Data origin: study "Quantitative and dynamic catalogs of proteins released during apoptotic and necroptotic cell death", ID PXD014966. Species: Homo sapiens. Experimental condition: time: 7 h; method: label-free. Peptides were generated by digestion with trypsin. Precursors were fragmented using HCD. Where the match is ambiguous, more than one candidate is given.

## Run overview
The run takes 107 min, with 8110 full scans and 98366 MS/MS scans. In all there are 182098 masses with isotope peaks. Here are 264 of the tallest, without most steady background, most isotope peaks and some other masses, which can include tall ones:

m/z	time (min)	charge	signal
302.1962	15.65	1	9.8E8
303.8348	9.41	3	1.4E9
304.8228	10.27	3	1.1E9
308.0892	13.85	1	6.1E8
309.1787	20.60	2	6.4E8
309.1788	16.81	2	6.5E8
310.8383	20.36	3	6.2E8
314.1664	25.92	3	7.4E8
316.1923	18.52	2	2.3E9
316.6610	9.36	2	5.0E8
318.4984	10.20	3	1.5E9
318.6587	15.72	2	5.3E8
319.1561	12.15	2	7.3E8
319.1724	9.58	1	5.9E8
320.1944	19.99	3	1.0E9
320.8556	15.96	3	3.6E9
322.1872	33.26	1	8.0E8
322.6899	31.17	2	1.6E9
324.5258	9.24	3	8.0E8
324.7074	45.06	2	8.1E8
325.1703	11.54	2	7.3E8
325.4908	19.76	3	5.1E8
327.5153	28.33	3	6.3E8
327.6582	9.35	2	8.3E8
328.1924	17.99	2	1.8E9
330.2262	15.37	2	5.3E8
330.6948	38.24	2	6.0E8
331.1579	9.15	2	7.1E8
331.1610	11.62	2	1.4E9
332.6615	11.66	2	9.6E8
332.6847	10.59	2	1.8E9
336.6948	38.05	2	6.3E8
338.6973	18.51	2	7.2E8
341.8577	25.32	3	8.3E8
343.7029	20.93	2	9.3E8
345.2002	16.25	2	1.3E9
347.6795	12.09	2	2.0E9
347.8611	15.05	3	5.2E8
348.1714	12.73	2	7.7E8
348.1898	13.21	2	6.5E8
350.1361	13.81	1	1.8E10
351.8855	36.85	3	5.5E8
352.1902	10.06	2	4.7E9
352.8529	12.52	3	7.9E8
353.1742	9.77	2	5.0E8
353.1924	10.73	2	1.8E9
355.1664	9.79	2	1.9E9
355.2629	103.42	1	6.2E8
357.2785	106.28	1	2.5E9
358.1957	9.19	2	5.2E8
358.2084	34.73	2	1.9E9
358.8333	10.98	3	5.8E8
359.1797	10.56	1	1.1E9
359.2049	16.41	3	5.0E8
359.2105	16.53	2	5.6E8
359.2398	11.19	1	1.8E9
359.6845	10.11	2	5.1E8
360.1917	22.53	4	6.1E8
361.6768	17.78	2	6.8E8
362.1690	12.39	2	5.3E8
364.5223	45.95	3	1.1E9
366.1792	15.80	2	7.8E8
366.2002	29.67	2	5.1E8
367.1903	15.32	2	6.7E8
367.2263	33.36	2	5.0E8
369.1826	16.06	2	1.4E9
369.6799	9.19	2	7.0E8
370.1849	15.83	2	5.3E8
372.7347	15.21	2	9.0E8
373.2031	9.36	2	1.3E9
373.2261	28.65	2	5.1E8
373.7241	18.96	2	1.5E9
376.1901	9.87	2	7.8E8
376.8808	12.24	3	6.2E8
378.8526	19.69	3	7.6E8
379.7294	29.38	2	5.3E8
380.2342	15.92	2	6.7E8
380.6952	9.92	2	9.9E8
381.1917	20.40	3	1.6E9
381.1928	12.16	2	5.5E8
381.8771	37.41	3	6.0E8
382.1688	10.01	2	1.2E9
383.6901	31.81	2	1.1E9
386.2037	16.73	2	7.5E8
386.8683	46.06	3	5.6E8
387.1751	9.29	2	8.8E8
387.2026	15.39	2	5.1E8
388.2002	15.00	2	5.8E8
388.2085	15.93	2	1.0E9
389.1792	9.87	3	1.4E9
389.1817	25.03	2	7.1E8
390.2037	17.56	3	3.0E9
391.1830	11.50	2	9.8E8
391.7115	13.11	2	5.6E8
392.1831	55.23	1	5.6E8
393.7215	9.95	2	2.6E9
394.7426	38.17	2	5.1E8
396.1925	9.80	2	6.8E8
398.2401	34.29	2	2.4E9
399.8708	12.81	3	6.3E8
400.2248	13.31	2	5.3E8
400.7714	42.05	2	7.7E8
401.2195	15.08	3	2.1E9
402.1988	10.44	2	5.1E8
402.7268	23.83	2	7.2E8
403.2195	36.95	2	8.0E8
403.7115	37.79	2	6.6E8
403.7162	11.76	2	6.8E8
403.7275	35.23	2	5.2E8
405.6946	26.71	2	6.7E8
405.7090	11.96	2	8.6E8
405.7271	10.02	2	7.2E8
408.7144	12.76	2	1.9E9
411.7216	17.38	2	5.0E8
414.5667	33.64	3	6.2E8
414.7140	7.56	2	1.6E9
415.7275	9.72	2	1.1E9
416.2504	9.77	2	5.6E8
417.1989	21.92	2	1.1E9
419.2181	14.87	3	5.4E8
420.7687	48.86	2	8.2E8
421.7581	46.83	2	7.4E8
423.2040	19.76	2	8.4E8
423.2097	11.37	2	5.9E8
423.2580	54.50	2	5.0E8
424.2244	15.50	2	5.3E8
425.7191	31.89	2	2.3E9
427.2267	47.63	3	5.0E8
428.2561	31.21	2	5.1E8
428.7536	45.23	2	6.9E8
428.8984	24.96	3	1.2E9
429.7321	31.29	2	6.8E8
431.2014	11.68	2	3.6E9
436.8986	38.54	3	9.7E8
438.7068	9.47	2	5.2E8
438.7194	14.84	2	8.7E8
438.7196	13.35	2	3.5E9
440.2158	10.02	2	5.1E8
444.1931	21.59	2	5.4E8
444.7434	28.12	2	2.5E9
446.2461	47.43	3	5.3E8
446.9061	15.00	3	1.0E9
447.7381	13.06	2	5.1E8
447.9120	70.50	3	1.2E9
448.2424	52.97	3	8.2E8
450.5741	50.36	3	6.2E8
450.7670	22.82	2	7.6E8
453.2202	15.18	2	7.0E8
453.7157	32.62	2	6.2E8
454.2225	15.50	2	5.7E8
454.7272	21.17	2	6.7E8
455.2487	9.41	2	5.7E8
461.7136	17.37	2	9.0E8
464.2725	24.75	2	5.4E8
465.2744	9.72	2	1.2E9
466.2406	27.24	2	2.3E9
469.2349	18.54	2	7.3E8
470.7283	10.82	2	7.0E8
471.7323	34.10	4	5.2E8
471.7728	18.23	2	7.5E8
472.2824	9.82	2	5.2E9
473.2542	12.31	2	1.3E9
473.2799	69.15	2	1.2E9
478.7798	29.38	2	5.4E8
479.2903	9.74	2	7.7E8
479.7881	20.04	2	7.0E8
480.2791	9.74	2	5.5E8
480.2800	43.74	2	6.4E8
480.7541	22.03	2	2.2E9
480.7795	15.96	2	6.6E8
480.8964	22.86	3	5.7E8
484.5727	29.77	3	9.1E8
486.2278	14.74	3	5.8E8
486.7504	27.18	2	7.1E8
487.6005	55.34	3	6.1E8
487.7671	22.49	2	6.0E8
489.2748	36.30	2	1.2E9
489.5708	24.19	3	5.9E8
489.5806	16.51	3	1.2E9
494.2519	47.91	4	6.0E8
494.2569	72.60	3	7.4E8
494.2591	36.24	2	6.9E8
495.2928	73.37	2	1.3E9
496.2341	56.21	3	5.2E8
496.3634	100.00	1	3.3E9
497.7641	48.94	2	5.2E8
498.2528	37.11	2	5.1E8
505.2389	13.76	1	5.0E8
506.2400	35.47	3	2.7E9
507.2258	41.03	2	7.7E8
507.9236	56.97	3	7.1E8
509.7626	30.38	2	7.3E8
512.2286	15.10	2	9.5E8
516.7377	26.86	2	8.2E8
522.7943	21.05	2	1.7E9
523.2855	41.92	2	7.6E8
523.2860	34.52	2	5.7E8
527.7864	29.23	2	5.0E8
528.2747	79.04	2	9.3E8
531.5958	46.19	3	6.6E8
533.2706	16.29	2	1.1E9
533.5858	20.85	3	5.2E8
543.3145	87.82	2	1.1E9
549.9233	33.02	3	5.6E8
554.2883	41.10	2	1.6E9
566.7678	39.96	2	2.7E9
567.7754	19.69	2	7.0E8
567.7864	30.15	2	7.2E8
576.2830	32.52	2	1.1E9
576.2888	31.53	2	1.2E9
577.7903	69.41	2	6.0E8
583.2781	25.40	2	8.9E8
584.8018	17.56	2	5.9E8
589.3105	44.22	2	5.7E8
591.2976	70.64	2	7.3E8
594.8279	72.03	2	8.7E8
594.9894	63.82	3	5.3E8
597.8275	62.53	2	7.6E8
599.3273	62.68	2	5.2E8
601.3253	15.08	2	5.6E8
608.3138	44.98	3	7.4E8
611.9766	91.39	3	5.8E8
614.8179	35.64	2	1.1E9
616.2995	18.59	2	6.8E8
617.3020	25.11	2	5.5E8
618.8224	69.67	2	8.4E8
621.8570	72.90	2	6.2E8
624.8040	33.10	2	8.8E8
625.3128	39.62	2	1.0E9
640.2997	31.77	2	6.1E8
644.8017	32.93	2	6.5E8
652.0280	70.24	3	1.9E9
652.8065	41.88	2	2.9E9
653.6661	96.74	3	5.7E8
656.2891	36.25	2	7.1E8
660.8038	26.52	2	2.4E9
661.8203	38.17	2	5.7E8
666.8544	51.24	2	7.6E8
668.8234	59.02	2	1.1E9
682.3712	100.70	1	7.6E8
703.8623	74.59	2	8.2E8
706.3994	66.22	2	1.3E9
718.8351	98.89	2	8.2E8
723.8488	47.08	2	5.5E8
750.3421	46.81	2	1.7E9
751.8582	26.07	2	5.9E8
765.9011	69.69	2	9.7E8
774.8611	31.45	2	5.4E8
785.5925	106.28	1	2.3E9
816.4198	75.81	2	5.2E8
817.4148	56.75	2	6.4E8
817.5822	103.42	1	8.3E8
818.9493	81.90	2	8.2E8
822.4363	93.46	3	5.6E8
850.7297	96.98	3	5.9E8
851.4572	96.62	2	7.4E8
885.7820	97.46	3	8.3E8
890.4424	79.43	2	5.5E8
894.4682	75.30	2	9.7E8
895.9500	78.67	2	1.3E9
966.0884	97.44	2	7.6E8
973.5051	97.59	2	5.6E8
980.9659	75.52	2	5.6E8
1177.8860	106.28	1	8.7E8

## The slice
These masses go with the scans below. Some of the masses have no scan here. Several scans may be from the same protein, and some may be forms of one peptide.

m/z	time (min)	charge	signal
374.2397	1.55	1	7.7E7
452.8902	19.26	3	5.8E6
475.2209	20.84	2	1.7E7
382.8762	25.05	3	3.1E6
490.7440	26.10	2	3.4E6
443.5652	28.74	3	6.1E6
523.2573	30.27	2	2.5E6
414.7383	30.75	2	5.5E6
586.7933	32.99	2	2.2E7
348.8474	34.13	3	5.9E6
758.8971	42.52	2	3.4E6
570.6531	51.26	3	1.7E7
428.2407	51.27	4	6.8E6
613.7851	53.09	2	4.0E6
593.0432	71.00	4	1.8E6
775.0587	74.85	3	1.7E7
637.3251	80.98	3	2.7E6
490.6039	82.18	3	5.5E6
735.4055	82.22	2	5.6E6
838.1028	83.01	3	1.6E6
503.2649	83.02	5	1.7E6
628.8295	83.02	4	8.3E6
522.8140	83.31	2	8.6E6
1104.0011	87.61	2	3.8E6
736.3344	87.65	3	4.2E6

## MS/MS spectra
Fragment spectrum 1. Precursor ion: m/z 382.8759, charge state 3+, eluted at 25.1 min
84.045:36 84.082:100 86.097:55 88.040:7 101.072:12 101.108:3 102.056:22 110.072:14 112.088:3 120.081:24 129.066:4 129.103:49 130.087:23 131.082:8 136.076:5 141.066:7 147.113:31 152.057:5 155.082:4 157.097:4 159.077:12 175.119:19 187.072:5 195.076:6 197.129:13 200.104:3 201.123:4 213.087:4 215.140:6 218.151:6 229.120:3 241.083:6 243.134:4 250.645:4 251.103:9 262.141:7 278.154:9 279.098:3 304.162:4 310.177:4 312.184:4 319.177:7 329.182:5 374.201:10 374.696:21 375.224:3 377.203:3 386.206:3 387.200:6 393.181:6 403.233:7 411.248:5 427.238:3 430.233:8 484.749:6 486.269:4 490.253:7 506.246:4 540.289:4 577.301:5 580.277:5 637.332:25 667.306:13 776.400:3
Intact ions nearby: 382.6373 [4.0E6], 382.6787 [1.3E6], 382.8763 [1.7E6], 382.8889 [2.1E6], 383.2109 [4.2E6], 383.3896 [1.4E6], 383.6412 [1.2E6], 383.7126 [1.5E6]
Proposed peptides: {"KLELSHEYK": "90%"}
From: Chromodomain-helicase-DNA-binding protein 8 (CHD8, Q9HCK8)
Fragment matches: 84.05 [immonium E-H2O], 84.08 [immonium K-NH3], 86.10 [immonium L/I], 101.11 [a_1], 102.06 [immonium E], 110.07 [immonium H], 129.10 [y_1-H2O], 130.09 [y_1-NH3], 136.08 [immonium Y], 147.11 [y_1], 310.18 [y_2], 377.20 [parent-NH3 3+], 776.40 [y_6]

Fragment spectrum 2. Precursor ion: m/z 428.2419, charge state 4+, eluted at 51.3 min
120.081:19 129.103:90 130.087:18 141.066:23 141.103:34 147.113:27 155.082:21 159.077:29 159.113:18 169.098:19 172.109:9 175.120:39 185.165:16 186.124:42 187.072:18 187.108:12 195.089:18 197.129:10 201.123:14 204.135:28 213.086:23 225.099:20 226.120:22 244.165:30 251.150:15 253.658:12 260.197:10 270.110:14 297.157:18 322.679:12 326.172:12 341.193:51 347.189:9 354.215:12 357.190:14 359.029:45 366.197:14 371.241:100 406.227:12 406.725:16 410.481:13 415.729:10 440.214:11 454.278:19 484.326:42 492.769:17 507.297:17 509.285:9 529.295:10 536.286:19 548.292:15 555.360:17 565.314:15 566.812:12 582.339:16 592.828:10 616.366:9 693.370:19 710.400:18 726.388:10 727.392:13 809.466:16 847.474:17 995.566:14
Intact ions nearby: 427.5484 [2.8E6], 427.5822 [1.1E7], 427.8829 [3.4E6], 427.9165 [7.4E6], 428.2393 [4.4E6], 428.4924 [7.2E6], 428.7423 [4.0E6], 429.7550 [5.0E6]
Proposed peptides: {"APQAPLHSVVQQLHGK": "99%"}
From: Ribosomal protein S6 kinase alpha-1 (RPS6KA1, Q15418)
Fragment matches: 129.10 [y_1-H2O], 130.09 [y_1-NH3], 141.10 [a_2], 147.11 [y_1], 169.10 [b_2], 186.12 [y_2-H2O], 187.11 [y_2-NH3], 204.14 [y_2], 297.16 [b_3], 341.19 [y_3], 347.19 [y_6-NH3 2+], 410.48 [y_15 4+], 454.28 [y_4], 507.30 [int PQAPL], 565.31 [y_5-NH3], 566.81 [y_10 2+], 582.34 [y_5], 693.37 [y_6-NH3], 710.40 [y_6], 809.47 [y_7], 995.57 [y_9]

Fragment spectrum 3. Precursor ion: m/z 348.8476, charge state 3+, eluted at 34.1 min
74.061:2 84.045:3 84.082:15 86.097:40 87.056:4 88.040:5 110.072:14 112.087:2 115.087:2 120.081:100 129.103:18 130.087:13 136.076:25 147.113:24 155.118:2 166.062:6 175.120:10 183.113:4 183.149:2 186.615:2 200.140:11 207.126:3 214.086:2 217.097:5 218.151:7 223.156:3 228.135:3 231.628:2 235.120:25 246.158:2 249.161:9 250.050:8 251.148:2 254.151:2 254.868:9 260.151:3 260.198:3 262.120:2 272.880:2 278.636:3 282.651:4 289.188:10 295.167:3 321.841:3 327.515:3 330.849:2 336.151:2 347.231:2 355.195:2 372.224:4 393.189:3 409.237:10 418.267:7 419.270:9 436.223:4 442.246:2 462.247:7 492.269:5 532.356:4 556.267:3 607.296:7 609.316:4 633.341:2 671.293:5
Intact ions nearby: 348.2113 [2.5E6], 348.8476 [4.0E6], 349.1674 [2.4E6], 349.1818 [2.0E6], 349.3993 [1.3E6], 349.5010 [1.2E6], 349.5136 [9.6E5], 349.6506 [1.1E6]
Proposed peptides: {"PHINFM[Oxidation]AAK": "99%"}
From: Insulin-degrading enzyme (IDE, P14735)
Fragment matches: 74.06 [y_1 2+], 84.08 [immonium K-NH3], 86.10 [immonium L/I], 87.06 [immonium N], 110.07 [immonium H], 120.08 [immonium F], 129.10 [y_1-H2O], 130.09 [y_1-NH3], 147.11 [y_1], 200.14 [y_2-H2O], 207.13 [a_2], 218.15 [y_2], 228.14 [int IN], 231.63 [b_4 2+], 235.12 [b_2], 262.12 [int NF], 289.19 [y_3], 327.52 [parent-CH4SO 3+], 372.22 [y_4-CH4SO], 436.22 [y_4], 462.25 [b_4], 609.32 [b_5], 633.34 [y_6-CH4SO]

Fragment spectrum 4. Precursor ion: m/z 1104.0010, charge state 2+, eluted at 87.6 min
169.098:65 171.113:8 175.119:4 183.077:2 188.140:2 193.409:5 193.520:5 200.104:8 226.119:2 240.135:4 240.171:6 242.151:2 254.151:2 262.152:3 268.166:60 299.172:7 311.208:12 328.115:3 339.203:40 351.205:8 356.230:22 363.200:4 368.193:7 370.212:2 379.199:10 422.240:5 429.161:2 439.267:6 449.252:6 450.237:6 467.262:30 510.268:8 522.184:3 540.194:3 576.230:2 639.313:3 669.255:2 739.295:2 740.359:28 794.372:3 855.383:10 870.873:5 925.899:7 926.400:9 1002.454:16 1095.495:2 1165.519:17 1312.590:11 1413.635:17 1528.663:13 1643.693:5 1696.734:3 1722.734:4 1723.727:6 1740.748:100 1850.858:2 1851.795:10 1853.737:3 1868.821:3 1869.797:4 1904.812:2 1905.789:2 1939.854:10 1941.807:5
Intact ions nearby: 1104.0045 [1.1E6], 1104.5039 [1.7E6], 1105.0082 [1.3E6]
Proposed peptides: {"PAVAQPDDTFYFDTEFTSR": "99%"}
From: Ribosomal protein S6 kinase alpha-1 (RPS6KA1, Q15418)
Fragment matches: 169.10 [b_2], 171.11 [int AV], 175.12 [y_1], 200.10 [int AQ], 226.12 [int QP], 240.17 [a_3], 242.15 [int AVA], 262.15 [y_2], 268.17 [b_3], 299.17 [int VAQ], 311.21 [a_4], 328.12 [int PDD], 339.20 [b_4], 363.20 [y_3], 370.21 [int AVAQ], 429.16 [int PDDT], 439.27 [a_5], 449.25 [b_5-H2O], 450.24 [b_5-NH3], 467.26 [b_5], 510.27 [y_4], 576.23 [int PDDTF], 639.31 [y_5], 739.30 [int PDDTFY], 740.36 [y_6], 794.37 [b_8], 855.38 [y_7], 870.87 [y_14 2+], 925.90 [y_15-H2O 2+], 926.40 [y_15-NH3 2+], 1002.45 [y_8], 1095.50 [parent-NH3 2+], 1165.52 [y_9], 1312.59 [y_10], 1413.64 [y_11], 1528.66 [y_12], 1643.69 [y_13], 1722.73 [y_14-H2O], 1723.73 [y_14-NH3], 1740.75 [y_14], 1939.85 [y_16]

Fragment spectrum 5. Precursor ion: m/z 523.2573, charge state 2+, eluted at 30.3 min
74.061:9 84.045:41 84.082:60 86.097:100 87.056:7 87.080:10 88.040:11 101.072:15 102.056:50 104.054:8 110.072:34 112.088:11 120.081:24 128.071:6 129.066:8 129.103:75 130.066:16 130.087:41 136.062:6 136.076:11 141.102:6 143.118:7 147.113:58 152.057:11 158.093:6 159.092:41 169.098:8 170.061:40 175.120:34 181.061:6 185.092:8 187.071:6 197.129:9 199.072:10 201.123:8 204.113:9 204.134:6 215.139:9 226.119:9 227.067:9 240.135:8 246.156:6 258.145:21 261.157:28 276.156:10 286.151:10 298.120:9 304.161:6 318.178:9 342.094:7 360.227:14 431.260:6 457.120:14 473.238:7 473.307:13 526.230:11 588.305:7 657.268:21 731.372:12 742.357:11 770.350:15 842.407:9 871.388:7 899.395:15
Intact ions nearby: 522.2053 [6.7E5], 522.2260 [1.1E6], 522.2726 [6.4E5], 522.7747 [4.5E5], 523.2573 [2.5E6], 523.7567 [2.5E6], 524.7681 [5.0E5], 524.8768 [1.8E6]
Proposed peptides: {"WQNADLNGK": "80%"}
From: Insulin-degrading enzyme (IDE, P14735), if the peptide is right
Fragment matches: 84.05 [immonium Q-NH3], 84.08 [immonium K-NH3], 86.10 [immonium L/I], 87.06 [immonium N], 88.04 [immonium D], 101.07 [immonium Q], 129.10 [y_1-H2O], 130.09 [y_1-NH3], 147.11 [y_1], 159.09 [immonium W], 204.13 [y_2], 298.12 [b_2-NH3], 318.18 [y_3], 431.26 [y_4], 731.37 [y_7], 842.41 [y_8-NH3], 899.40 [b_8]

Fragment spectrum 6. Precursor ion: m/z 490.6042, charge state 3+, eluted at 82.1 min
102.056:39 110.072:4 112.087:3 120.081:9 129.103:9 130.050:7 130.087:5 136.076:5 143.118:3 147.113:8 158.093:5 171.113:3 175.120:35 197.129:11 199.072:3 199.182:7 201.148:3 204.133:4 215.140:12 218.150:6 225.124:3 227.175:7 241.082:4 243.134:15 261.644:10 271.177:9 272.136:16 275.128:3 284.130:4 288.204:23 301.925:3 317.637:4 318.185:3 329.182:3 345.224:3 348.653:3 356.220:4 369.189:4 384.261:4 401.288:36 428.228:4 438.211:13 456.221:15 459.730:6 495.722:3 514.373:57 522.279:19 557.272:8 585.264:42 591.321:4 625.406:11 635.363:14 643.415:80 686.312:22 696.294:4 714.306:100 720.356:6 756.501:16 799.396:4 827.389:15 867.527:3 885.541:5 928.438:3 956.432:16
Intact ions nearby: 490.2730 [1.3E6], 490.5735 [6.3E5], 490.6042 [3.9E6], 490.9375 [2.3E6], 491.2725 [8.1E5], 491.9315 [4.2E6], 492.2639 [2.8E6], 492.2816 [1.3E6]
Proposed peptides: {"RDPSEEIEILLR": "99%"}
From: Ribosomal protein S6 kinase alpha-1 (RPS6KA1, Q15418) (or a close relative)
Fragment matches: 102.06 [immonium E], 112.09 [immonium R-NH3], 158.09 [y_1-NH3], 175.12 [y_1], 199.18 [int IL-CO], 201.15 [y_3 2+], 215.14 [int EI-CO], 225.12 [int EI-H2O], 227.18 [int IL], 243.13 [int EI], 271.18 [y_2-NH3], 272.14 [b_2], 284.13 [b_5-H2O 2+], 288.20 [y_2], 348.65 [b_6-H2O 2+], 356.22 [int IEI], 369.19 [b_3], 384.26 [y_3-NH3], 401.29 [y_3], 428.23 [a_4], 438.21 [b_4-H2O], 456.22 [b_4], 514.37 [y_4], 557.27 [a_5], 585.26 [b_5], 591.32 [y_10-NH3 2+], 625.41 [y_5-H2O], 643.42 [y_5], 686.31 [a_6], 696.29 [b_6-H2O], 714.31 [b_6], 756.50 [y_6], 799.40 [a_7], 827.39 [b_7], 867.53 [y_7-H2O], 885.54 [y_7], 928.44 [a_8], 956.43 [b_8]

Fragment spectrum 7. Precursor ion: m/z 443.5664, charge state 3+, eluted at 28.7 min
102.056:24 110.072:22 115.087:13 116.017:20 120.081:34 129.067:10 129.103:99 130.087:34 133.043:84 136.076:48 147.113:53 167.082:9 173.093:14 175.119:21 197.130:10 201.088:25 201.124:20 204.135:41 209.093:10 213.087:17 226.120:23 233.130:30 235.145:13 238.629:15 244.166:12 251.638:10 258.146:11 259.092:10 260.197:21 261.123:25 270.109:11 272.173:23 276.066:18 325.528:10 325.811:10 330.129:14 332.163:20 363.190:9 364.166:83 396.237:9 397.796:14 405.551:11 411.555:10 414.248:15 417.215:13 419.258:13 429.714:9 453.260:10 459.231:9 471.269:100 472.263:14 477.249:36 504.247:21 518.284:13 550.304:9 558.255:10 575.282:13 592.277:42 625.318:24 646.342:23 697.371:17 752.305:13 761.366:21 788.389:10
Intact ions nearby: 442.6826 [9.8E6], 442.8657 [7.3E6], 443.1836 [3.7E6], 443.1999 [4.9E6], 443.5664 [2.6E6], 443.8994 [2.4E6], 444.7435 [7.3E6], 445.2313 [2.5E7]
Proposed peptides: {"RLGSGPDGAEEIK": "99%"}
From: Ribosomal protein S6 kinase alpha-1 (RPS6KA1, Q15418)
Fragment matches: 102.06 [immonium E], 129.10 [y_1-H2O], 130.09 [y_1-NH3], 147.11 [y_1], 258.15 [int LGS], 260.20 [y_2], 270.11 [int GPD], 330.13 [int AEE], 396.24 [b_4-H2O], 414.25 [b_4], 429.71 [y_8 2+], 453.26 [b_5-H2O], 471.27 [b_5], 518.28 [y_4], 550.30 [b_6-H2O], 646.34 [y_6], 761.37 [y_7]

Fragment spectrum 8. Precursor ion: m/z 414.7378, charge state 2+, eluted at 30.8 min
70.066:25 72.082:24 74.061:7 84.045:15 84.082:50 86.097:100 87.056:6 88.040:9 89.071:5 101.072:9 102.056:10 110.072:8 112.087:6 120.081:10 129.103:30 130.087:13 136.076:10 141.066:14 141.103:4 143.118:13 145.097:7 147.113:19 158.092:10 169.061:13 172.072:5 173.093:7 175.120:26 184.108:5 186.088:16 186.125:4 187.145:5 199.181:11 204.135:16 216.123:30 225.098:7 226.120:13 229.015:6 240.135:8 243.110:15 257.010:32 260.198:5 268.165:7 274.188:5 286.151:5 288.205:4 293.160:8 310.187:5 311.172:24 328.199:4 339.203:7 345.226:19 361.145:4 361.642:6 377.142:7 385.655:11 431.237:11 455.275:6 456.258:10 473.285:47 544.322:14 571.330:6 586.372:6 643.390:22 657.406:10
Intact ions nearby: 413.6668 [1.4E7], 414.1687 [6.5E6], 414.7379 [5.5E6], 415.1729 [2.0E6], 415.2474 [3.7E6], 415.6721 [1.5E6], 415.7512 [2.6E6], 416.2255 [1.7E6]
Proposed peptides: {"ANGIQGLR": "99%"}
From: Insulin-degrading enzyme (IDE, P14735)
Fragment matches: 84.05 [immonium Q-NH3], 86.10 [immonium L/I], 87.06 [immonium N], 101.07 [immonium Q], 112.09 [immonium R-NH3], 158.09 [a_2], 169.06 [b_2-NH3], 175.12 [y_1], 186.09 [b_2], 225.10 [b_3-H2O], 243.11 [b_3], 288.21 [y_2], 328.20 [y_3-NH3], 345.23 [y_3], 455.28 [y_4-H2O], 456.26 [y_4-NH3], 473.29 [y_4], 586.37 [y_5], 643.39 [y_6]

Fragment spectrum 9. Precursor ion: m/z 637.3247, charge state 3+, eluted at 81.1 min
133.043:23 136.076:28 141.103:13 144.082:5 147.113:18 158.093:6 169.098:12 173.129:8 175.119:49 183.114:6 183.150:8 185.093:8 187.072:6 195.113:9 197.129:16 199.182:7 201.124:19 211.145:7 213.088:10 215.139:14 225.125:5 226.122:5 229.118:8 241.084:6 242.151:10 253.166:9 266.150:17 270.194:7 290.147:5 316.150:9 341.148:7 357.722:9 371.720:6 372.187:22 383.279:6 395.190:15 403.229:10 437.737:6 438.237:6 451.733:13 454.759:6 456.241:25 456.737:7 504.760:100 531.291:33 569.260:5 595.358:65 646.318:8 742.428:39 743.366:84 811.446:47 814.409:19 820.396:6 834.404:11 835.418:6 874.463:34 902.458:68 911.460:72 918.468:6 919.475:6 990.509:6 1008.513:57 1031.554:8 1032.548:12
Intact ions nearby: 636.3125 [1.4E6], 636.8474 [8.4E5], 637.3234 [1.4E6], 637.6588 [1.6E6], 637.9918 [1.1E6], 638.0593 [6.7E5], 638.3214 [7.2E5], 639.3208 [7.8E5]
Proposed peptides: {"LRIPDFC[Carbamidomethyl]PPAPDQIDR": "99%"}
From: Dual specificity protein phosphatase 23 (DUSP23, Q9BVJ7)
Fragment matches: 133.04 [immonium C(cam)], 141.10 [int PA-CO], 158.09 [y_1-NH3], 169.10 [int PA], 175.12 [y_1], 183.15 [int IP-CO], 185.09 [int PD-CO], 195.11 [int PP], 201.12 [int ID-CO], 211.15 [int IP], 213.09 [int PD], 229.12 [int ID], 242.15 [int QI], 253.17 [b_2-NH3], 266.15 [y_4 2+], 270.19 [b_2], 290.15 [y_2], 341.15 [int PDQ], 371.72 [b_6 2+], 372.19 [y_6 2+], 383.28 [b_3], 403.23 [y_3], 451.73 [b_7 2+], 456.24 [y_8 2+], 504.76 [y_9 2+], 531.29 [y_4], 569.26 [int PDQID], 595.36 [b_5], 646.32 [y_5], 742.43 [b_6], 743.37 [y_6], 814.41 [y_7], 874.46 [a_7], 902.46 [b_7], 911.46 [y_8], 990.51 [y_9-H2O], 1008.51 [y_9]

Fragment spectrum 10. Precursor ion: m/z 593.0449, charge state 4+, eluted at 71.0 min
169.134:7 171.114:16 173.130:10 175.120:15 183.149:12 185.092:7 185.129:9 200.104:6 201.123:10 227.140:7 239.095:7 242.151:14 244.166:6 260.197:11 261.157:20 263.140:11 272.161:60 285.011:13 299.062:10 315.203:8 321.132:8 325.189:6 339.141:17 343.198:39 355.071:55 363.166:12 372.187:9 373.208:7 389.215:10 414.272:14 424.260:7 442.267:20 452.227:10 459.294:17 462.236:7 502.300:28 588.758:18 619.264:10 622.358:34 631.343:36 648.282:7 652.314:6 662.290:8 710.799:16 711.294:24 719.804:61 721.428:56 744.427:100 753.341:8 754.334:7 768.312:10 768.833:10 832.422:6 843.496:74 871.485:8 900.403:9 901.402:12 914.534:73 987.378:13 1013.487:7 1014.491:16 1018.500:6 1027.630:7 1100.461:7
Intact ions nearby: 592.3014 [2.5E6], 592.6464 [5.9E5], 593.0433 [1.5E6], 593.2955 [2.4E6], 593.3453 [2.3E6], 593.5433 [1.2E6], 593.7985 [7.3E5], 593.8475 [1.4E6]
Proposed peptides: {"SNHLAENHSADFDPIVYAQIK": "99%"}
From: Transmembrane protein C1orf162 (C1orf162, Q8NEQ5)
Fragment matches: 260.20 [y_2], 321.13 [b_3-H2O], 339.14 [b_3], 363.17 [int YAQ], 442.27 [y_4-NH3], 452.23 [b_4], 459.29 [y_4], 462.24 [int VYAQ], 588.76 [b_11 2+], 622.36 [y_5], 652.31 [b_6], 662.29 [b_12 2+], 710.80 [b_13-H2O 2+], 711.29 [b_13-NH3 2+], 719.80 [b_13 2+], 721.43 [y_6], 914.53 [y_8-NH3]
Probable second peptide in the scan: TGLAVLELQNK, 2+, precursor 593.35. Ions: 261.16 [y_2], 272.16 [b_3], 343.20 [b_4], 389.22 [y_3], 502.30 [y_4], 631.34 [y_5], 744.43 [y_6], 843.50 [y_7]

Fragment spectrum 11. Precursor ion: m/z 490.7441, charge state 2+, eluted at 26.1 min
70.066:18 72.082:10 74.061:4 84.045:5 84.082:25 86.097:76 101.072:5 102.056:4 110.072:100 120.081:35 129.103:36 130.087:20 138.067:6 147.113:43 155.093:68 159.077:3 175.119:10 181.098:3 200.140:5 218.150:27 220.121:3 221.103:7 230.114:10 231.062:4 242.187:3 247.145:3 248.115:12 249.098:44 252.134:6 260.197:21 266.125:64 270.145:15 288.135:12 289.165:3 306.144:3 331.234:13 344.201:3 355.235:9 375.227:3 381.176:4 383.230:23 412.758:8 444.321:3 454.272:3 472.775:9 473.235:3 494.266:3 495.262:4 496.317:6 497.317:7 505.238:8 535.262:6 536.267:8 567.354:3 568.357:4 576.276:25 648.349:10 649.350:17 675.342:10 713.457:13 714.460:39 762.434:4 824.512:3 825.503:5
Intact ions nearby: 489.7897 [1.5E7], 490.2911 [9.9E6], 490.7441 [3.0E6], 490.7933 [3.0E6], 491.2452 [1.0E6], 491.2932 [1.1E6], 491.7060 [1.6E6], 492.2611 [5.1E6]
Proposed peptides: {"ASFVASENR": "90%"}
From: Chromodomain-helicase-DNA-binding protein 8 (CHD8, Q9HCK8)
Fragment matches: 72.08 [immonium V], 84.05 [immonium E-H2O], 102.06 [immonium E], 120.08 [immonium F], 159.08 [b_2], 175.12 [y_1], 288.14 [b_3-H2O], 289.17 [y_2], 306.14 [b_3], 505.24 [y_4], 576.28 [y_5], 675.34 [y_6]
Probable second peptide in the scan: HQPTAIIAK, 2+, precursor 489.79. Ions: 147.11 [y_1], 218.15 [y_2], 266.13 [b_2], 331.23 [y_3], 444.32 [y_4], 535.26 [b_5], 648.35 [b_6], 713.46 [y_7]

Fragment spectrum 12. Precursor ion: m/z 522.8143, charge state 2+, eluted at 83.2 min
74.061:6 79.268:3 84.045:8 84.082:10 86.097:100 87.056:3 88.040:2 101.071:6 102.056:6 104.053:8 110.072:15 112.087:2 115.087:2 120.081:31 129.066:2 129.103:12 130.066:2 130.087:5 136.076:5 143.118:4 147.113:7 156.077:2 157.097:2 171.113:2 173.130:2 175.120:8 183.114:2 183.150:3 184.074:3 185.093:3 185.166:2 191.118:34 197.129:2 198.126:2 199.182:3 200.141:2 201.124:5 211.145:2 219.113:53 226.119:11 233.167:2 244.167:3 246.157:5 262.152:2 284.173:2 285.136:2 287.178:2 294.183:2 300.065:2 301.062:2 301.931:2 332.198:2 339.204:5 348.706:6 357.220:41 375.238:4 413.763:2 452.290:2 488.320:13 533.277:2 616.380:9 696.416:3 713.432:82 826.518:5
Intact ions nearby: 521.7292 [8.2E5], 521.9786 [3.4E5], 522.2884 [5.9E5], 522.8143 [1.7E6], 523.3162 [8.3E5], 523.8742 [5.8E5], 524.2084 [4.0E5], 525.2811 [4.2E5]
Proposed peptides: {"AFIPQLLSR": "99%"}
From: Insulin-degrading enzyme (IDE, P14735)
Fragment matches: 84.05 [immonium Q-NH3], 86.10 [immonium L/I], 101.07 [immonium Q], 112.09 [immonium R-NH3], 120.08 [immonium F], 173.13 [int LS-CO], 175.12 [y_1], 183.11 [int LS-H2O], 183.15 [int IP-CO], 191.12 [a_2], 198.13 [int PQ-CO], 201.12 [int LS], 211.15 [int IP], 219.11 [b_2], 226.12 [int PQ], 262.15 [y_2], 332.20 [b_3], 339.20 [int IPQ], 348.71 [y_6-NH3 2+], 357.22 [y_6 2+], 375.24 [y_3], 413.76 [y_7 2+], 452.29 [int IPQL], 488.32 [y_4], 616.38 [y_5], 713.43 [y_6], 826.52 [y_7]

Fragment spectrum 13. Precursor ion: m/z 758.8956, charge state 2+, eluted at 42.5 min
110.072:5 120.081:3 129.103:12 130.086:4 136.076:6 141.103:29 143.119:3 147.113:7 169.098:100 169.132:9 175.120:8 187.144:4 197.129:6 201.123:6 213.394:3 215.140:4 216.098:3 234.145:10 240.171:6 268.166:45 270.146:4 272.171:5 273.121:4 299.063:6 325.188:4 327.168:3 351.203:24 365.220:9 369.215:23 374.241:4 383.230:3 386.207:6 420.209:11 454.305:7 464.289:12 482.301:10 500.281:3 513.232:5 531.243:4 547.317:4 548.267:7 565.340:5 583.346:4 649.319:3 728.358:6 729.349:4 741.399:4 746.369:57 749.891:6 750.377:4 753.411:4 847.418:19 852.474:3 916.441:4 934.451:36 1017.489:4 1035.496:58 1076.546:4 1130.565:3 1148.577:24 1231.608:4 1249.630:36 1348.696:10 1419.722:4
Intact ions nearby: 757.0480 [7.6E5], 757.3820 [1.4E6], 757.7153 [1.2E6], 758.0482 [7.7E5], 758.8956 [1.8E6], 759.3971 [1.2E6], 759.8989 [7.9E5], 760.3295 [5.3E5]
Proposed peptides: {"PAVTLTSTPTQGESK": "99%"}
From: Chromodomain-helicase-DNA-binding protein 8 (CHD8, Q9HCK8)
Fragment matches: 129.10 [y_1-H2O], 130.09 [y_1-NH3], 141.10 [a_2], 147.11 [y_1], 169.10 [b_2], 187.14 [int TL-CO], 197.13 [int TL-H2O], 201.12 [int VT], 215.14 [int TL], 234.15 [y_2], 240.17 [a_3], 268.17 [b_3], 327.17 [int PTQ], 351.20 [b_4-H2O], 369.22 [b_4], 420.21 [y_4], 454.31 [a_5], 464.29 [b_5-H2O], 482.30 [b_5], 513.23 [int PTQGE], 531.24 [y_5-NH3], 548.27 [y_5], 565.34 [b_6-H2O], 583.35 [b_6], 649.32 [y_6], 728.36 [y_7-H2O], 729.35 [y_7-NH3], 746.37 [y_7], 749.89 [parent-H2O 2+], 750.38 [parent-NH3 2+], 753.41 [b_8-H2O], 847.42 [y_8], 916.44 [y_9-H2O], 934.45 [y_9], 1017.49 [y_10-H2O], 1035.50 [y_10], 1130.57 [y_11-H2O], 1148.58 [y_11], 1231.61 [y_12-H2O], 1249.63 [y_12], 1348.70 [y_13], 1419.72 [y_14]

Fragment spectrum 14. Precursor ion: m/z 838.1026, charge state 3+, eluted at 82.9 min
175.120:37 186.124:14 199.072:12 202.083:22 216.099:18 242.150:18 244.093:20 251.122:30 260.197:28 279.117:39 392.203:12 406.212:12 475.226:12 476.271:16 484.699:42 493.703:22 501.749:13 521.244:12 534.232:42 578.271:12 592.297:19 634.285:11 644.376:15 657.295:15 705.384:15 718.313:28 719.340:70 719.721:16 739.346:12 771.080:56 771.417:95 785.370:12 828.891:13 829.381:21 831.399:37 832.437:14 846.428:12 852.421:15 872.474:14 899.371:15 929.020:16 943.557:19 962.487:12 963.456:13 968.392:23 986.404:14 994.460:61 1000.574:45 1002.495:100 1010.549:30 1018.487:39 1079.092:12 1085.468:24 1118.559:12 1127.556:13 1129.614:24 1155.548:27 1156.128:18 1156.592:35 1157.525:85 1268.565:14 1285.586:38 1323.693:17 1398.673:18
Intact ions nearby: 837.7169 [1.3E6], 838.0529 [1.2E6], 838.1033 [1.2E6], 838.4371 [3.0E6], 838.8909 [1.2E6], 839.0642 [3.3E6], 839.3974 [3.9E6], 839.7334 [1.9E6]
Proposed peptides: {"SNPGHYLGHLIGHEGPGSLLSELK": "99%"}
From: Insulin-degrading enzyme (IDE, P14735)
Fragment matches: 202.08 [b_2], 260.20 [y_2], 476.27 [y_4], 771.08 [y_22 3+], 771.42 [y_22 3+ 13C], 832.44 [parent-NH3 3+], 872.47 [y_17 2+], 929.02 [y_18 2+], 943.56 [y_9], 962.49 [b_19 2+], 963.46 [b_9], 1000.57 [y_10], 1010.55 [y_19 2+], 1079.09 [y_20 2+], 1118.56 [b_22-NH3 2+], 1129.61 [y_11], 1156.13 [y_22 2+], 1323.69 [y_13]
Probable second peptide in the scan: MFLQYYLNEQGDR, 2+, precursor 838.89. Ions: 175.12 [y_1], 279.12 [b_2], 392.20 [b_3], 475.23 [y_4], 718.31 [y_6], 831.40 [y_7], 994.46 [y_8], 1157.53 [y_9], 1285.59 [y_10], 1398.67 [y_11]

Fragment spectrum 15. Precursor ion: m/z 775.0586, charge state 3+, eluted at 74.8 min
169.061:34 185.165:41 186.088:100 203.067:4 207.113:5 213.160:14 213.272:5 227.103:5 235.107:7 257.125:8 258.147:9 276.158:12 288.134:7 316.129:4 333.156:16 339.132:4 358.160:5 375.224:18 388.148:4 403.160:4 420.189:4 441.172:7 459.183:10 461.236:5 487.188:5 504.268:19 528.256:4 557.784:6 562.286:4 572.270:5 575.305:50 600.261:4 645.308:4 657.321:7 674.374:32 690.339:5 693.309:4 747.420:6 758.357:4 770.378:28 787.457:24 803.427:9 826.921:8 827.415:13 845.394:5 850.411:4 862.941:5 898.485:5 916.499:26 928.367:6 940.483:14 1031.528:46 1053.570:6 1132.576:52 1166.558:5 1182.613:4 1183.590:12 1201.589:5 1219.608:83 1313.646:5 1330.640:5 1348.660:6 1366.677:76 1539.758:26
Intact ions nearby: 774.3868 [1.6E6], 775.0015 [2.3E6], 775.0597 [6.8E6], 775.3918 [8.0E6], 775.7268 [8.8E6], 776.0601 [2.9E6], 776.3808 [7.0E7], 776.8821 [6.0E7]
Proposed peptides: {"LVSDGQALPEMEIHLQTNAEK": "99%"}
From: Heat shock protein 75 kDa, mitochondrial (TRAP1, Q12931)
Fragment matches: 185.17 [a_2], 213.16 [b_2], 257.13 [int GQA], 258.15 [y_2-H2O], 276.16 [y_2], 388.15 [int SDGQ], 461.24 [y_4], 487.19 [int PEME], 562.29 [y_5], 657.32 [y_11 2+], 690.34 [y_6], 770.38 [y_13 2+], 803.43 [y_7], 826.92 [y_14 2+], 827.42 [y_14 2+ 13C], 940.48 [y_8], 1053.57 [y_9], 1182.61 [y_10], 1313.65 [y_11], 1366.68 [b_13-NH3], 1539.76 [y_13]

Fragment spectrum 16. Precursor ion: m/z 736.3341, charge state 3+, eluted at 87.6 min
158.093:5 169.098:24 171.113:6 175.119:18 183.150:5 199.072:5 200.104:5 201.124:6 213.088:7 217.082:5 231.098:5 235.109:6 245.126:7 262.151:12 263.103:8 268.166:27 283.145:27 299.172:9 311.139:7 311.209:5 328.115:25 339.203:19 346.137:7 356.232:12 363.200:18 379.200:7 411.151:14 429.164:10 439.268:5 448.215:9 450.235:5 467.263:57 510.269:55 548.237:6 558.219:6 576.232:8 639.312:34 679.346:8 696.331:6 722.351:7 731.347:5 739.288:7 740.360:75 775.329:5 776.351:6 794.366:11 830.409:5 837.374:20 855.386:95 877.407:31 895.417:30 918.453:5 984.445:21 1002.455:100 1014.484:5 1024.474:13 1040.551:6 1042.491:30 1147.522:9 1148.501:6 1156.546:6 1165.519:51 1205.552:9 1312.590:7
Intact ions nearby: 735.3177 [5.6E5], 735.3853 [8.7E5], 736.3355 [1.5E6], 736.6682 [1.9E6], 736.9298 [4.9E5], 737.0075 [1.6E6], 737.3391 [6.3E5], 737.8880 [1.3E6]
Same neutral mass as scan 4, in a different charge state and at about the same time. Shared peaks include scan 4's y_3, y_4, y_5, y_6, y_7, y_8, y_9 and y_10.
Proposed peptides: {"PAVAQPDDTFYFDTEFTSR": "99%"}
From: Ribosomal protein S6 kinase alpha-1 (RPS6KA1, Q15418)
Fragment matches: 158.09 [y_1-NH3], 169.10 [b_2], 171.11 [int AV], 175.12 [y_1], 199.07 [int DT-H2O], 200.10 [int AQ], 213.09 [int PD], 217.08 [int DT], 231.10 [int TE], 235.11 [int FD-CO], 245.13 [y_2-NH3], 262.15 [y_2], 263.10 [int FD], 268.17 [b_3], 283.15 [int FY-CO], 299.17 [int VAQ], 311.14 [int FY], 311.21 [a_4], 328.12 [int PDD], 339.20 [b_4], 363.20 [y_3], 429.16 [int PDDT], 439.27 [a_5], 450.24 [b_5-NH3], 467.26 [b_5], 510.27 [y_4], 576.23 [int PDDTF], 639.31 [y_5], 679.35 [b_7], 722.35 [y_6-H2O], 740.36 [y_6], 794.37 [b_8], 837.37 [y_7-H2O], 855.39 [y_7], 877.41 [b_9-H2O], 895.42 [b_9], 984.45 [y_8-H2O], 1002.46 [y_8], 1024.47 [b_10-H2O], 1042.49 [b_10], 1148.50 [y_9-NH3], 1165.52 [y_9], 1205.55 [b_11], 1312.59 [y_10]

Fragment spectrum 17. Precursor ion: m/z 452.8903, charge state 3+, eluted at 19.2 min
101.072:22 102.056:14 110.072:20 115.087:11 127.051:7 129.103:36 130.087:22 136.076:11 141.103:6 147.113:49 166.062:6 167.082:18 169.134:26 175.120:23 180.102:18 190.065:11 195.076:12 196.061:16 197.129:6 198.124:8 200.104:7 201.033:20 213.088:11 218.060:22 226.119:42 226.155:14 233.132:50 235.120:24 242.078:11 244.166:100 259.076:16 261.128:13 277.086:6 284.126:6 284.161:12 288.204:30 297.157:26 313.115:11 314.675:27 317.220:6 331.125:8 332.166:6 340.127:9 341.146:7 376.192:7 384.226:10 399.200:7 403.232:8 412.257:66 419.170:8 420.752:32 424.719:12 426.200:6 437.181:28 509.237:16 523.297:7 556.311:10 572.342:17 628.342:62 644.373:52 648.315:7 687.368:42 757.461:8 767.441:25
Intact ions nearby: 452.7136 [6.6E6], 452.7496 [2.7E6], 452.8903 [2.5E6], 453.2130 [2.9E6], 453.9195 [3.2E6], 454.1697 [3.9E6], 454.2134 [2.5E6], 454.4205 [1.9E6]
Proposed peptides: {"PQAPDPHSDPPAK": "95%"}
From: Transmembrane protein C1orf162 (C1orf162, Q8NEQ5)
Fragment matches: 101.07 [immonium Q], 110.07 [immonium H], 129.10 [y_1-H2O], 130.09 [y_1-NH3], 147.11 [y_1], 198.12 [a_2], 226.12 [b_2], 284.13 [int APD], 297.16 [b_3], 340.13 [int HSD], 376.19 [y_7 2+], 412.26 [y_4], 424.72 [y_8 2+], 437.18 [int DPHS], 509.24 [b_5]

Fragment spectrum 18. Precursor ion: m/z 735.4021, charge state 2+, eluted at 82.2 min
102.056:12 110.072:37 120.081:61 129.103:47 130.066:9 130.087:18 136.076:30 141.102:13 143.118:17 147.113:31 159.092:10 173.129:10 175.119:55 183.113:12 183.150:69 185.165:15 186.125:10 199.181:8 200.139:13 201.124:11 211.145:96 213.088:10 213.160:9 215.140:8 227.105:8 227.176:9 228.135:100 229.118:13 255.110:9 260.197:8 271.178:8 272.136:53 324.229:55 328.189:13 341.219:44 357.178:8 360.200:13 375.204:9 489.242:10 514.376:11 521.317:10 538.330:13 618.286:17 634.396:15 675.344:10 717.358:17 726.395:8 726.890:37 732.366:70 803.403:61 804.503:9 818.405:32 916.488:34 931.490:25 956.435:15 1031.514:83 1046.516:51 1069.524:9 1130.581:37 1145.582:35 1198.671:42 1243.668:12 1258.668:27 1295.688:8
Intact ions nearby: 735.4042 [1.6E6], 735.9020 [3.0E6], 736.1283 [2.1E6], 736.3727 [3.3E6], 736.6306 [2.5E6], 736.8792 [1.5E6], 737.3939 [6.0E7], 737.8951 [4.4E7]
Proposed peptides: {"PLLVDLTVEEGQR via the M+1 peak": "90%"}
From: Mitogen-activated protein kinase kinase kinase kinase 4 (MAP4K4, O95819) (or a close relative)
Fragment matches: 102.06 [immonium E], 175.12 [y_1], 183.15 [a_2], 211.15 [b_2], 324.23 [b_3], 328.19 [int LVD], 360.20 [y_3], 489.24 [y_4], 538.33 [b_5], 618.29 [y_5], 717.36 [y_6], 726.40 [parent-NH3 2+], 726.89 [parent-NH3 2+ 13C], 818.41 [y_7], 931.49 [y_8], 1046.52 [y_9], 1145.58 [y_10], 1258.67 [y_11]

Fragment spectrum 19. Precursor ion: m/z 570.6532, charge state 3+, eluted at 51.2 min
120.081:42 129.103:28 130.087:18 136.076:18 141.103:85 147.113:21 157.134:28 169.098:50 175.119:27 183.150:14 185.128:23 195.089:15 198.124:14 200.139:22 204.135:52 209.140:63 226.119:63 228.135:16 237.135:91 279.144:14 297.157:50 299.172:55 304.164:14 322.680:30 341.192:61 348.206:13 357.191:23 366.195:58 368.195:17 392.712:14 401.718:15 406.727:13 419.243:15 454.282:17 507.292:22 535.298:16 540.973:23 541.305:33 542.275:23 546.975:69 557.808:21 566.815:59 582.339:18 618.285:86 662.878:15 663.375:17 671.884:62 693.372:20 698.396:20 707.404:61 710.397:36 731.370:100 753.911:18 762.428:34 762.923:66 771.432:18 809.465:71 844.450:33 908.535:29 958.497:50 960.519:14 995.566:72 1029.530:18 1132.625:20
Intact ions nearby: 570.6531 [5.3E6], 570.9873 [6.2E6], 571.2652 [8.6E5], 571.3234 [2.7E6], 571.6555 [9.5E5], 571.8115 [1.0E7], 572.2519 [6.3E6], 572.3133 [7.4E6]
Same neutral mass as scan 2, at another charge and at about the same time. Shared peaks include that scan's y_2, y_3, y_4, y_5, y_6, y_7, y_9 and y_10 2+.
Proposed peptides: {"APQAPLHSVVQQLHGK": "99%"}
From: Ribosomal protein S6 kinase alpha-1 (RPS6KA1, Q15418)
Fragment matches: 129.10 [y_1-H2O], 130.09 [y_1-NH3], 141.10 [a_2], 147.11 [y_1], 169.10 [b_2], 195.09 [int HG], 198.12 [int PQ-CO], 200.14 [int VQ-CO], 204.14 [y_2], 226.12 [int PQ], 228.14 [int VQ], 279.14 [b_3-H2O], 297.16 [b_3], 341.19 [y_3], 348.21 [int PLH], 368.20 [b_4], 392.71 [b_8-H2O 2+], 401.72 [b_8 2+], 419.24 [int APLH], 454.28 [y_4], 507.29 [int PQAPL], 546.98 [y_15 3+], 557.81 [y_10-H2O 2+], 566.82 [y_10 2+], 582.34 [y_5], 662.88 [y_12-H2O 2+], 663.38 [y_12-NH3 2+], 671.88 [y_12 2+], 693.37 [y_6-NH3], 698.40 [y_13-H2O 2+], 707.40 [y_13 2+], 710.40 [y_6], 753.91 [b_14 2+], 762.43 [y_14-H2O 2+], 762.92 [y_14-NH3 2+], 771.43 [y_14 2+], 809.47 [y_7], 908.54 [y_8], 995.57 [y_9], 1132.63 [y_10]

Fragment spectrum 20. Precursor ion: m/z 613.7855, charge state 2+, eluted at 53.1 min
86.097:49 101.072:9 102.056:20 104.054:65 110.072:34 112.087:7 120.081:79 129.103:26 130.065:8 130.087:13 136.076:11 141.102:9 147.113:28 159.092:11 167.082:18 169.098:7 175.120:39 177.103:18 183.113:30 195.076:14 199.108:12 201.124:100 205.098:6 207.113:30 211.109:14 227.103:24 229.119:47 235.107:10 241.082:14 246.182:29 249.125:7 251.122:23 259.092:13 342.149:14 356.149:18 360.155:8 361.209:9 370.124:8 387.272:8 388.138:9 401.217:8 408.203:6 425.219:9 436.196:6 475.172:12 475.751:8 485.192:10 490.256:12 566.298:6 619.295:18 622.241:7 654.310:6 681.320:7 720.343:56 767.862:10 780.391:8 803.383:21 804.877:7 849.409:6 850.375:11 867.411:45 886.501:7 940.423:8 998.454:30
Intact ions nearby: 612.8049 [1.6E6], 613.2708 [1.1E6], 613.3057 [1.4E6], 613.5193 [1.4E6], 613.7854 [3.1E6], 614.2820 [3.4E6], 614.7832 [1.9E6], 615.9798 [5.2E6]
Proposed peptides: {"EVMFTEEDVK": "99%"}
From: Ribosomal protein S6 kinase alpha-1 (RPS6KA1, Q15418) (or a close relative)
Fragment matches: 102.06 [a_1], 104.05 [immonium M], 120.08 [immonium F], 129.10 [y_1-H2O], 130.09 [y_1-NH3], 147.11 [y_1], 201.12 [a_2], 211.11 [b_2-H2O], 229.12 [b_2], 241.08 [int EE-H2O], 246.18 [y_2], 249.13 [int FT], 259.09 [int EE], 342.15 [b_3-H2O], 360.16 [b_3], 361.21 [y_3], 475.17 [int TEED], 490.26 [y_4], 619.30 [y_5], 720.34 [y_6], 849.41 [y_7-H2O], 867.41 [y_7], 998.45 [y_8]

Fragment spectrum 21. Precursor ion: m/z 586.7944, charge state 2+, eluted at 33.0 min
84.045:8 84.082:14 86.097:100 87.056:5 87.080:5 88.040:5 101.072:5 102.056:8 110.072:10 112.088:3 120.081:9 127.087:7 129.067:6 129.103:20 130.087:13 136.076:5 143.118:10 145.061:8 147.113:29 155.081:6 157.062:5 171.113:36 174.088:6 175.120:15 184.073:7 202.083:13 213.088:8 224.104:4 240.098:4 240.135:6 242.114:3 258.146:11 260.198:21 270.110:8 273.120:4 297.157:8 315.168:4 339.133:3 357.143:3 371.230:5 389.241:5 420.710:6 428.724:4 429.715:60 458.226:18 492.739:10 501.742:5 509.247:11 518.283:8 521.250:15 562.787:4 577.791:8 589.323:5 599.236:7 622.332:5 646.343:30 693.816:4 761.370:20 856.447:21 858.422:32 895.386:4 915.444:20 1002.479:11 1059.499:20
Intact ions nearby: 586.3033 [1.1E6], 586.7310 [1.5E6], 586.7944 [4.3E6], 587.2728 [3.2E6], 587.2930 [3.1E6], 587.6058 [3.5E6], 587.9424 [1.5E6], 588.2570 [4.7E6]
Against scan 7, this peptide measures about 156.10 Da lighter. Recurring here: scan 7's y_1, y_2, y_4, y_6, y_7 and y_8 2+. Moved by the same mass: that scan's b_4 to 258.15 (b_3 here), b_5 to 315.17 (b_4 here).
Proposed peptides: {"LGSGPDGAEEIK": "99%"}
From: Ribosomal protein S6 kinase alpha-1 (RPS6KA1, Q15418)
Fragment matches: 84.05 [immonium E-H2O], 84.08 [immonium K-NH3], 86.10 [immonium L/I], 88.04 [immonium D], 101.07 [int GA-CO], 102.06 [immonium E], 127.09 [int GP-CO], 129.07 [int GA], 129.10 [y_1-H2O], 130.09 [y_1-NH3], 143.12 [a_2], 145.06 [int GS], 147.11 [y_1], 155.08 [int GP], 171.11 [b_2], 184.07 [int GSG-H2O], 202.08 [int GSG], 213.09 [int PD], 224.10 [int SGP-H2O], 240.14 [b_3-H2O], 242.11 [int SGP], 258.15 [b_3], 260.20 [y_2], 270.11 [int GPD], 297.16 [b_4-H2O], 315.17 [b_4], 357.14 [int SGPD], 371.23 [y_3-H2O], 389.24 [y_3], 420.71 [y_8-H2O 2+], 429.72 [y_8 2+], 458.23 [y_9 2+], 492.74 [y_10-H2O 2+], 501.74 [y_10 2+], 518.28 [y_4], 521.25 [y_11-H2O 2+], 577.79 [parent-H2O 2+], 589.32 [y_5], 599.24 [int PDGAEE], 646.34 [y_6], 761.37 [y_7], 858.42 [y_8], 895.39 [b_10-H2O], 915.44 [y_9], 1002.48 [y_10], 1059.50 [y_11]

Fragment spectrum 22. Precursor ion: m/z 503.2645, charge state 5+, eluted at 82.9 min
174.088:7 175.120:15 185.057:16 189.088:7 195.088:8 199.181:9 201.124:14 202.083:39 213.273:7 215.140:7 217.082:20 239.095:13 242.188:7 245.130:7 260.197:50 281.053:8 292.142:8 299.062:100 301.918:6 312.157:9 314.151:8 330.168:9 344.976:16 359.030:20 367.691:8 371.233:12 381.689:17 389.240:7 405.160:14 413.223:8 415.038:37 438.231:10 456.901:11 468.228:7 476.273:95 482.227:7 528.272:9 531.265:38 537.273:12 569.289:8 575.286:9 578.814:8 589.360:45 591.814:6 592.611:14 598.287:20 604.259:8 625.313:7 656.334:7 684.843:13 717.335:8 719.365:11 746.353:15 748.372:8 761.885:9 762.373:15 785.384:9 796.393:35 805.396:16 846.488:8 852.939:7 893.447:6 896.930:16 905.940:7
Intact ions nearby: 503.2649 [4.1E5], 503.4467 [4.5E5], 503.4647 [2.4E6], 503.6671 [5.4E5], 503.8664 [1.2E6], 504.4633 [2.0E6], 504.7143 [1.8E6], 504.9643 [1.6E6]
Same neutral mass as scan 14, at another charge and at about the same time. Shared peaks include scan 14's b_2, y_2 and y_4.
Proposed peptides: {"SNPGHYLGHLIGHEGPGSLLSELK": "90%"}
From: Insulin-degrading enzyme (IDE, P14735)
Fragment matches: 174.09 [a_2], 185.06 [b_2-NH3], 202.08 [b_2], 242.19 [y_2-H2O], 260.20 [y_2], 292.14 [int PGH], 312.16 [int LSE-H2O], 330.17 [int LSE], 371.23 [y_3-H2O], 389.24 [y_3], 476.27 [y_4], 482.23 [b_9 2+], 575.29 [b_17 3+], 589.36 [y_5], 625.31 [int PGHYLG], 785.38 [b_15 2+], 846.49 [y_8], 896.93 [b_18-H2O 2+], 905.94 [b_18 2+]

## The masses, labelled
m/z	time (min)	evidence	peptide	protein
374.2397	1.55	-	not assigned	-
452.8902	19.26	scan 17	PQAPDPHSDPPAK	C1orf162
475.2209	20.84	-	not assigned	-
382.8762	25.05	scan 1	KLELSHEYK	CHD8
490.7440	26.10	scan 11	ASFVASENR	CHD8
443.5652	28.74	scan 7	RLGSGPDGAEEIK	RPS6KA1
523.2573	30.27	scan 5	WQNADLNGK (uncertain)	IDE, if the peptide is right
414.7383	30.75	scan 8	ANGIQGLR	IDE
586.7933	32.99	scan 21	LGSGPDGAEEIK	RPS6KA1
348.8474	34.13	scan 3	PHINFM[Oxidation]AAK	IDE
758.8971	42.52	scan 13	PAVTLTSTPTQGESK	CHD8
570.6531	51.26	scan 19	APQAPLHSVVQQLHGK	RPS6KA1
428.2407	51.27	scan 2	APQAPLHSVVQQLHGK	RPS6KA1
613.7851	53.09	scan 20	EVMFTEEDVK	RPS6KA1 (or a close relative)
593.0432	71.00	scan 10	SNHLAENHSADFDPIVYAQIK	C1orf162
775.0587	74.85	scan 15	LVSDGQALPEMEIHLQTNAEK	TRAP1
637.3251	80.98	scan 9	LRIPDFC[Carbamidomethyl]PPAPDQIDR	DUSP23
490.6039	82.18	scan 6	RDPSEEIEILLR	RPS6KA1 (or a close relative)
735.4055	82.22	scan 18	PLLVDLTVEEGQR via the M+1 peak	MAP4K4 (or a close relative)
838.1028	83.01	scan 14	SNPGHYLGHLIGHEGPGSLLSELK	IDE
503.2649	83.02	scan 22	SNPGHYLGHLIGHEGPGSLLSELK	IDE
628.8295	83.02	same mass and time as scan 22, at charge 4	SNPGHYLGHLIGHEGPGSLLSELK	IDE
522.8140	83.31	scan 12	AFIPQLLSR	IDE
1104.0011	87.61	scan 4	PAVAQPDDTFYFDTEFTSR	RPS6KA1
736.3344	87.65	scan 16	PAVAQPDDTFYFDTEFTSR	RPS6KA1

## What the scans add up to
- Scans 1, 11 and 13: 3 peptides of Chromodomain-helicase-DNA-binding protein 8 (CHD8, Q9HCK8). These scans cover residues 271-285, 798-806 and 1355-1363 of its 2581 residues.
- Scans 2, 4, 6, 7, 16, 19, 20 and 21: 6 peptides of Ribosomal protein S6 kinase alpha-1 (RPS6KA1, Q15418). These scans cover residues 156-165, 304-316, 340-358, 395-410 and 454-465 of its 735 residues. 2 of the peptides could also come from a close relative.
- Scans 3, 8, 12, 14 and 22: 4 peptides of Insulin-degrading enzyme (IDE, P14735). These scans cover residues 328-351, 714-722, 840-847 and 1010-1018 of its 1019 residues. Scan 5 may belong here too.
- Scans 10 and 17: 2 peptides of Transmembrane protein C1orf162 (C1orf162, Q8NEQ5). These scans cover residues 97-109 and 132-152 of its 155 residues.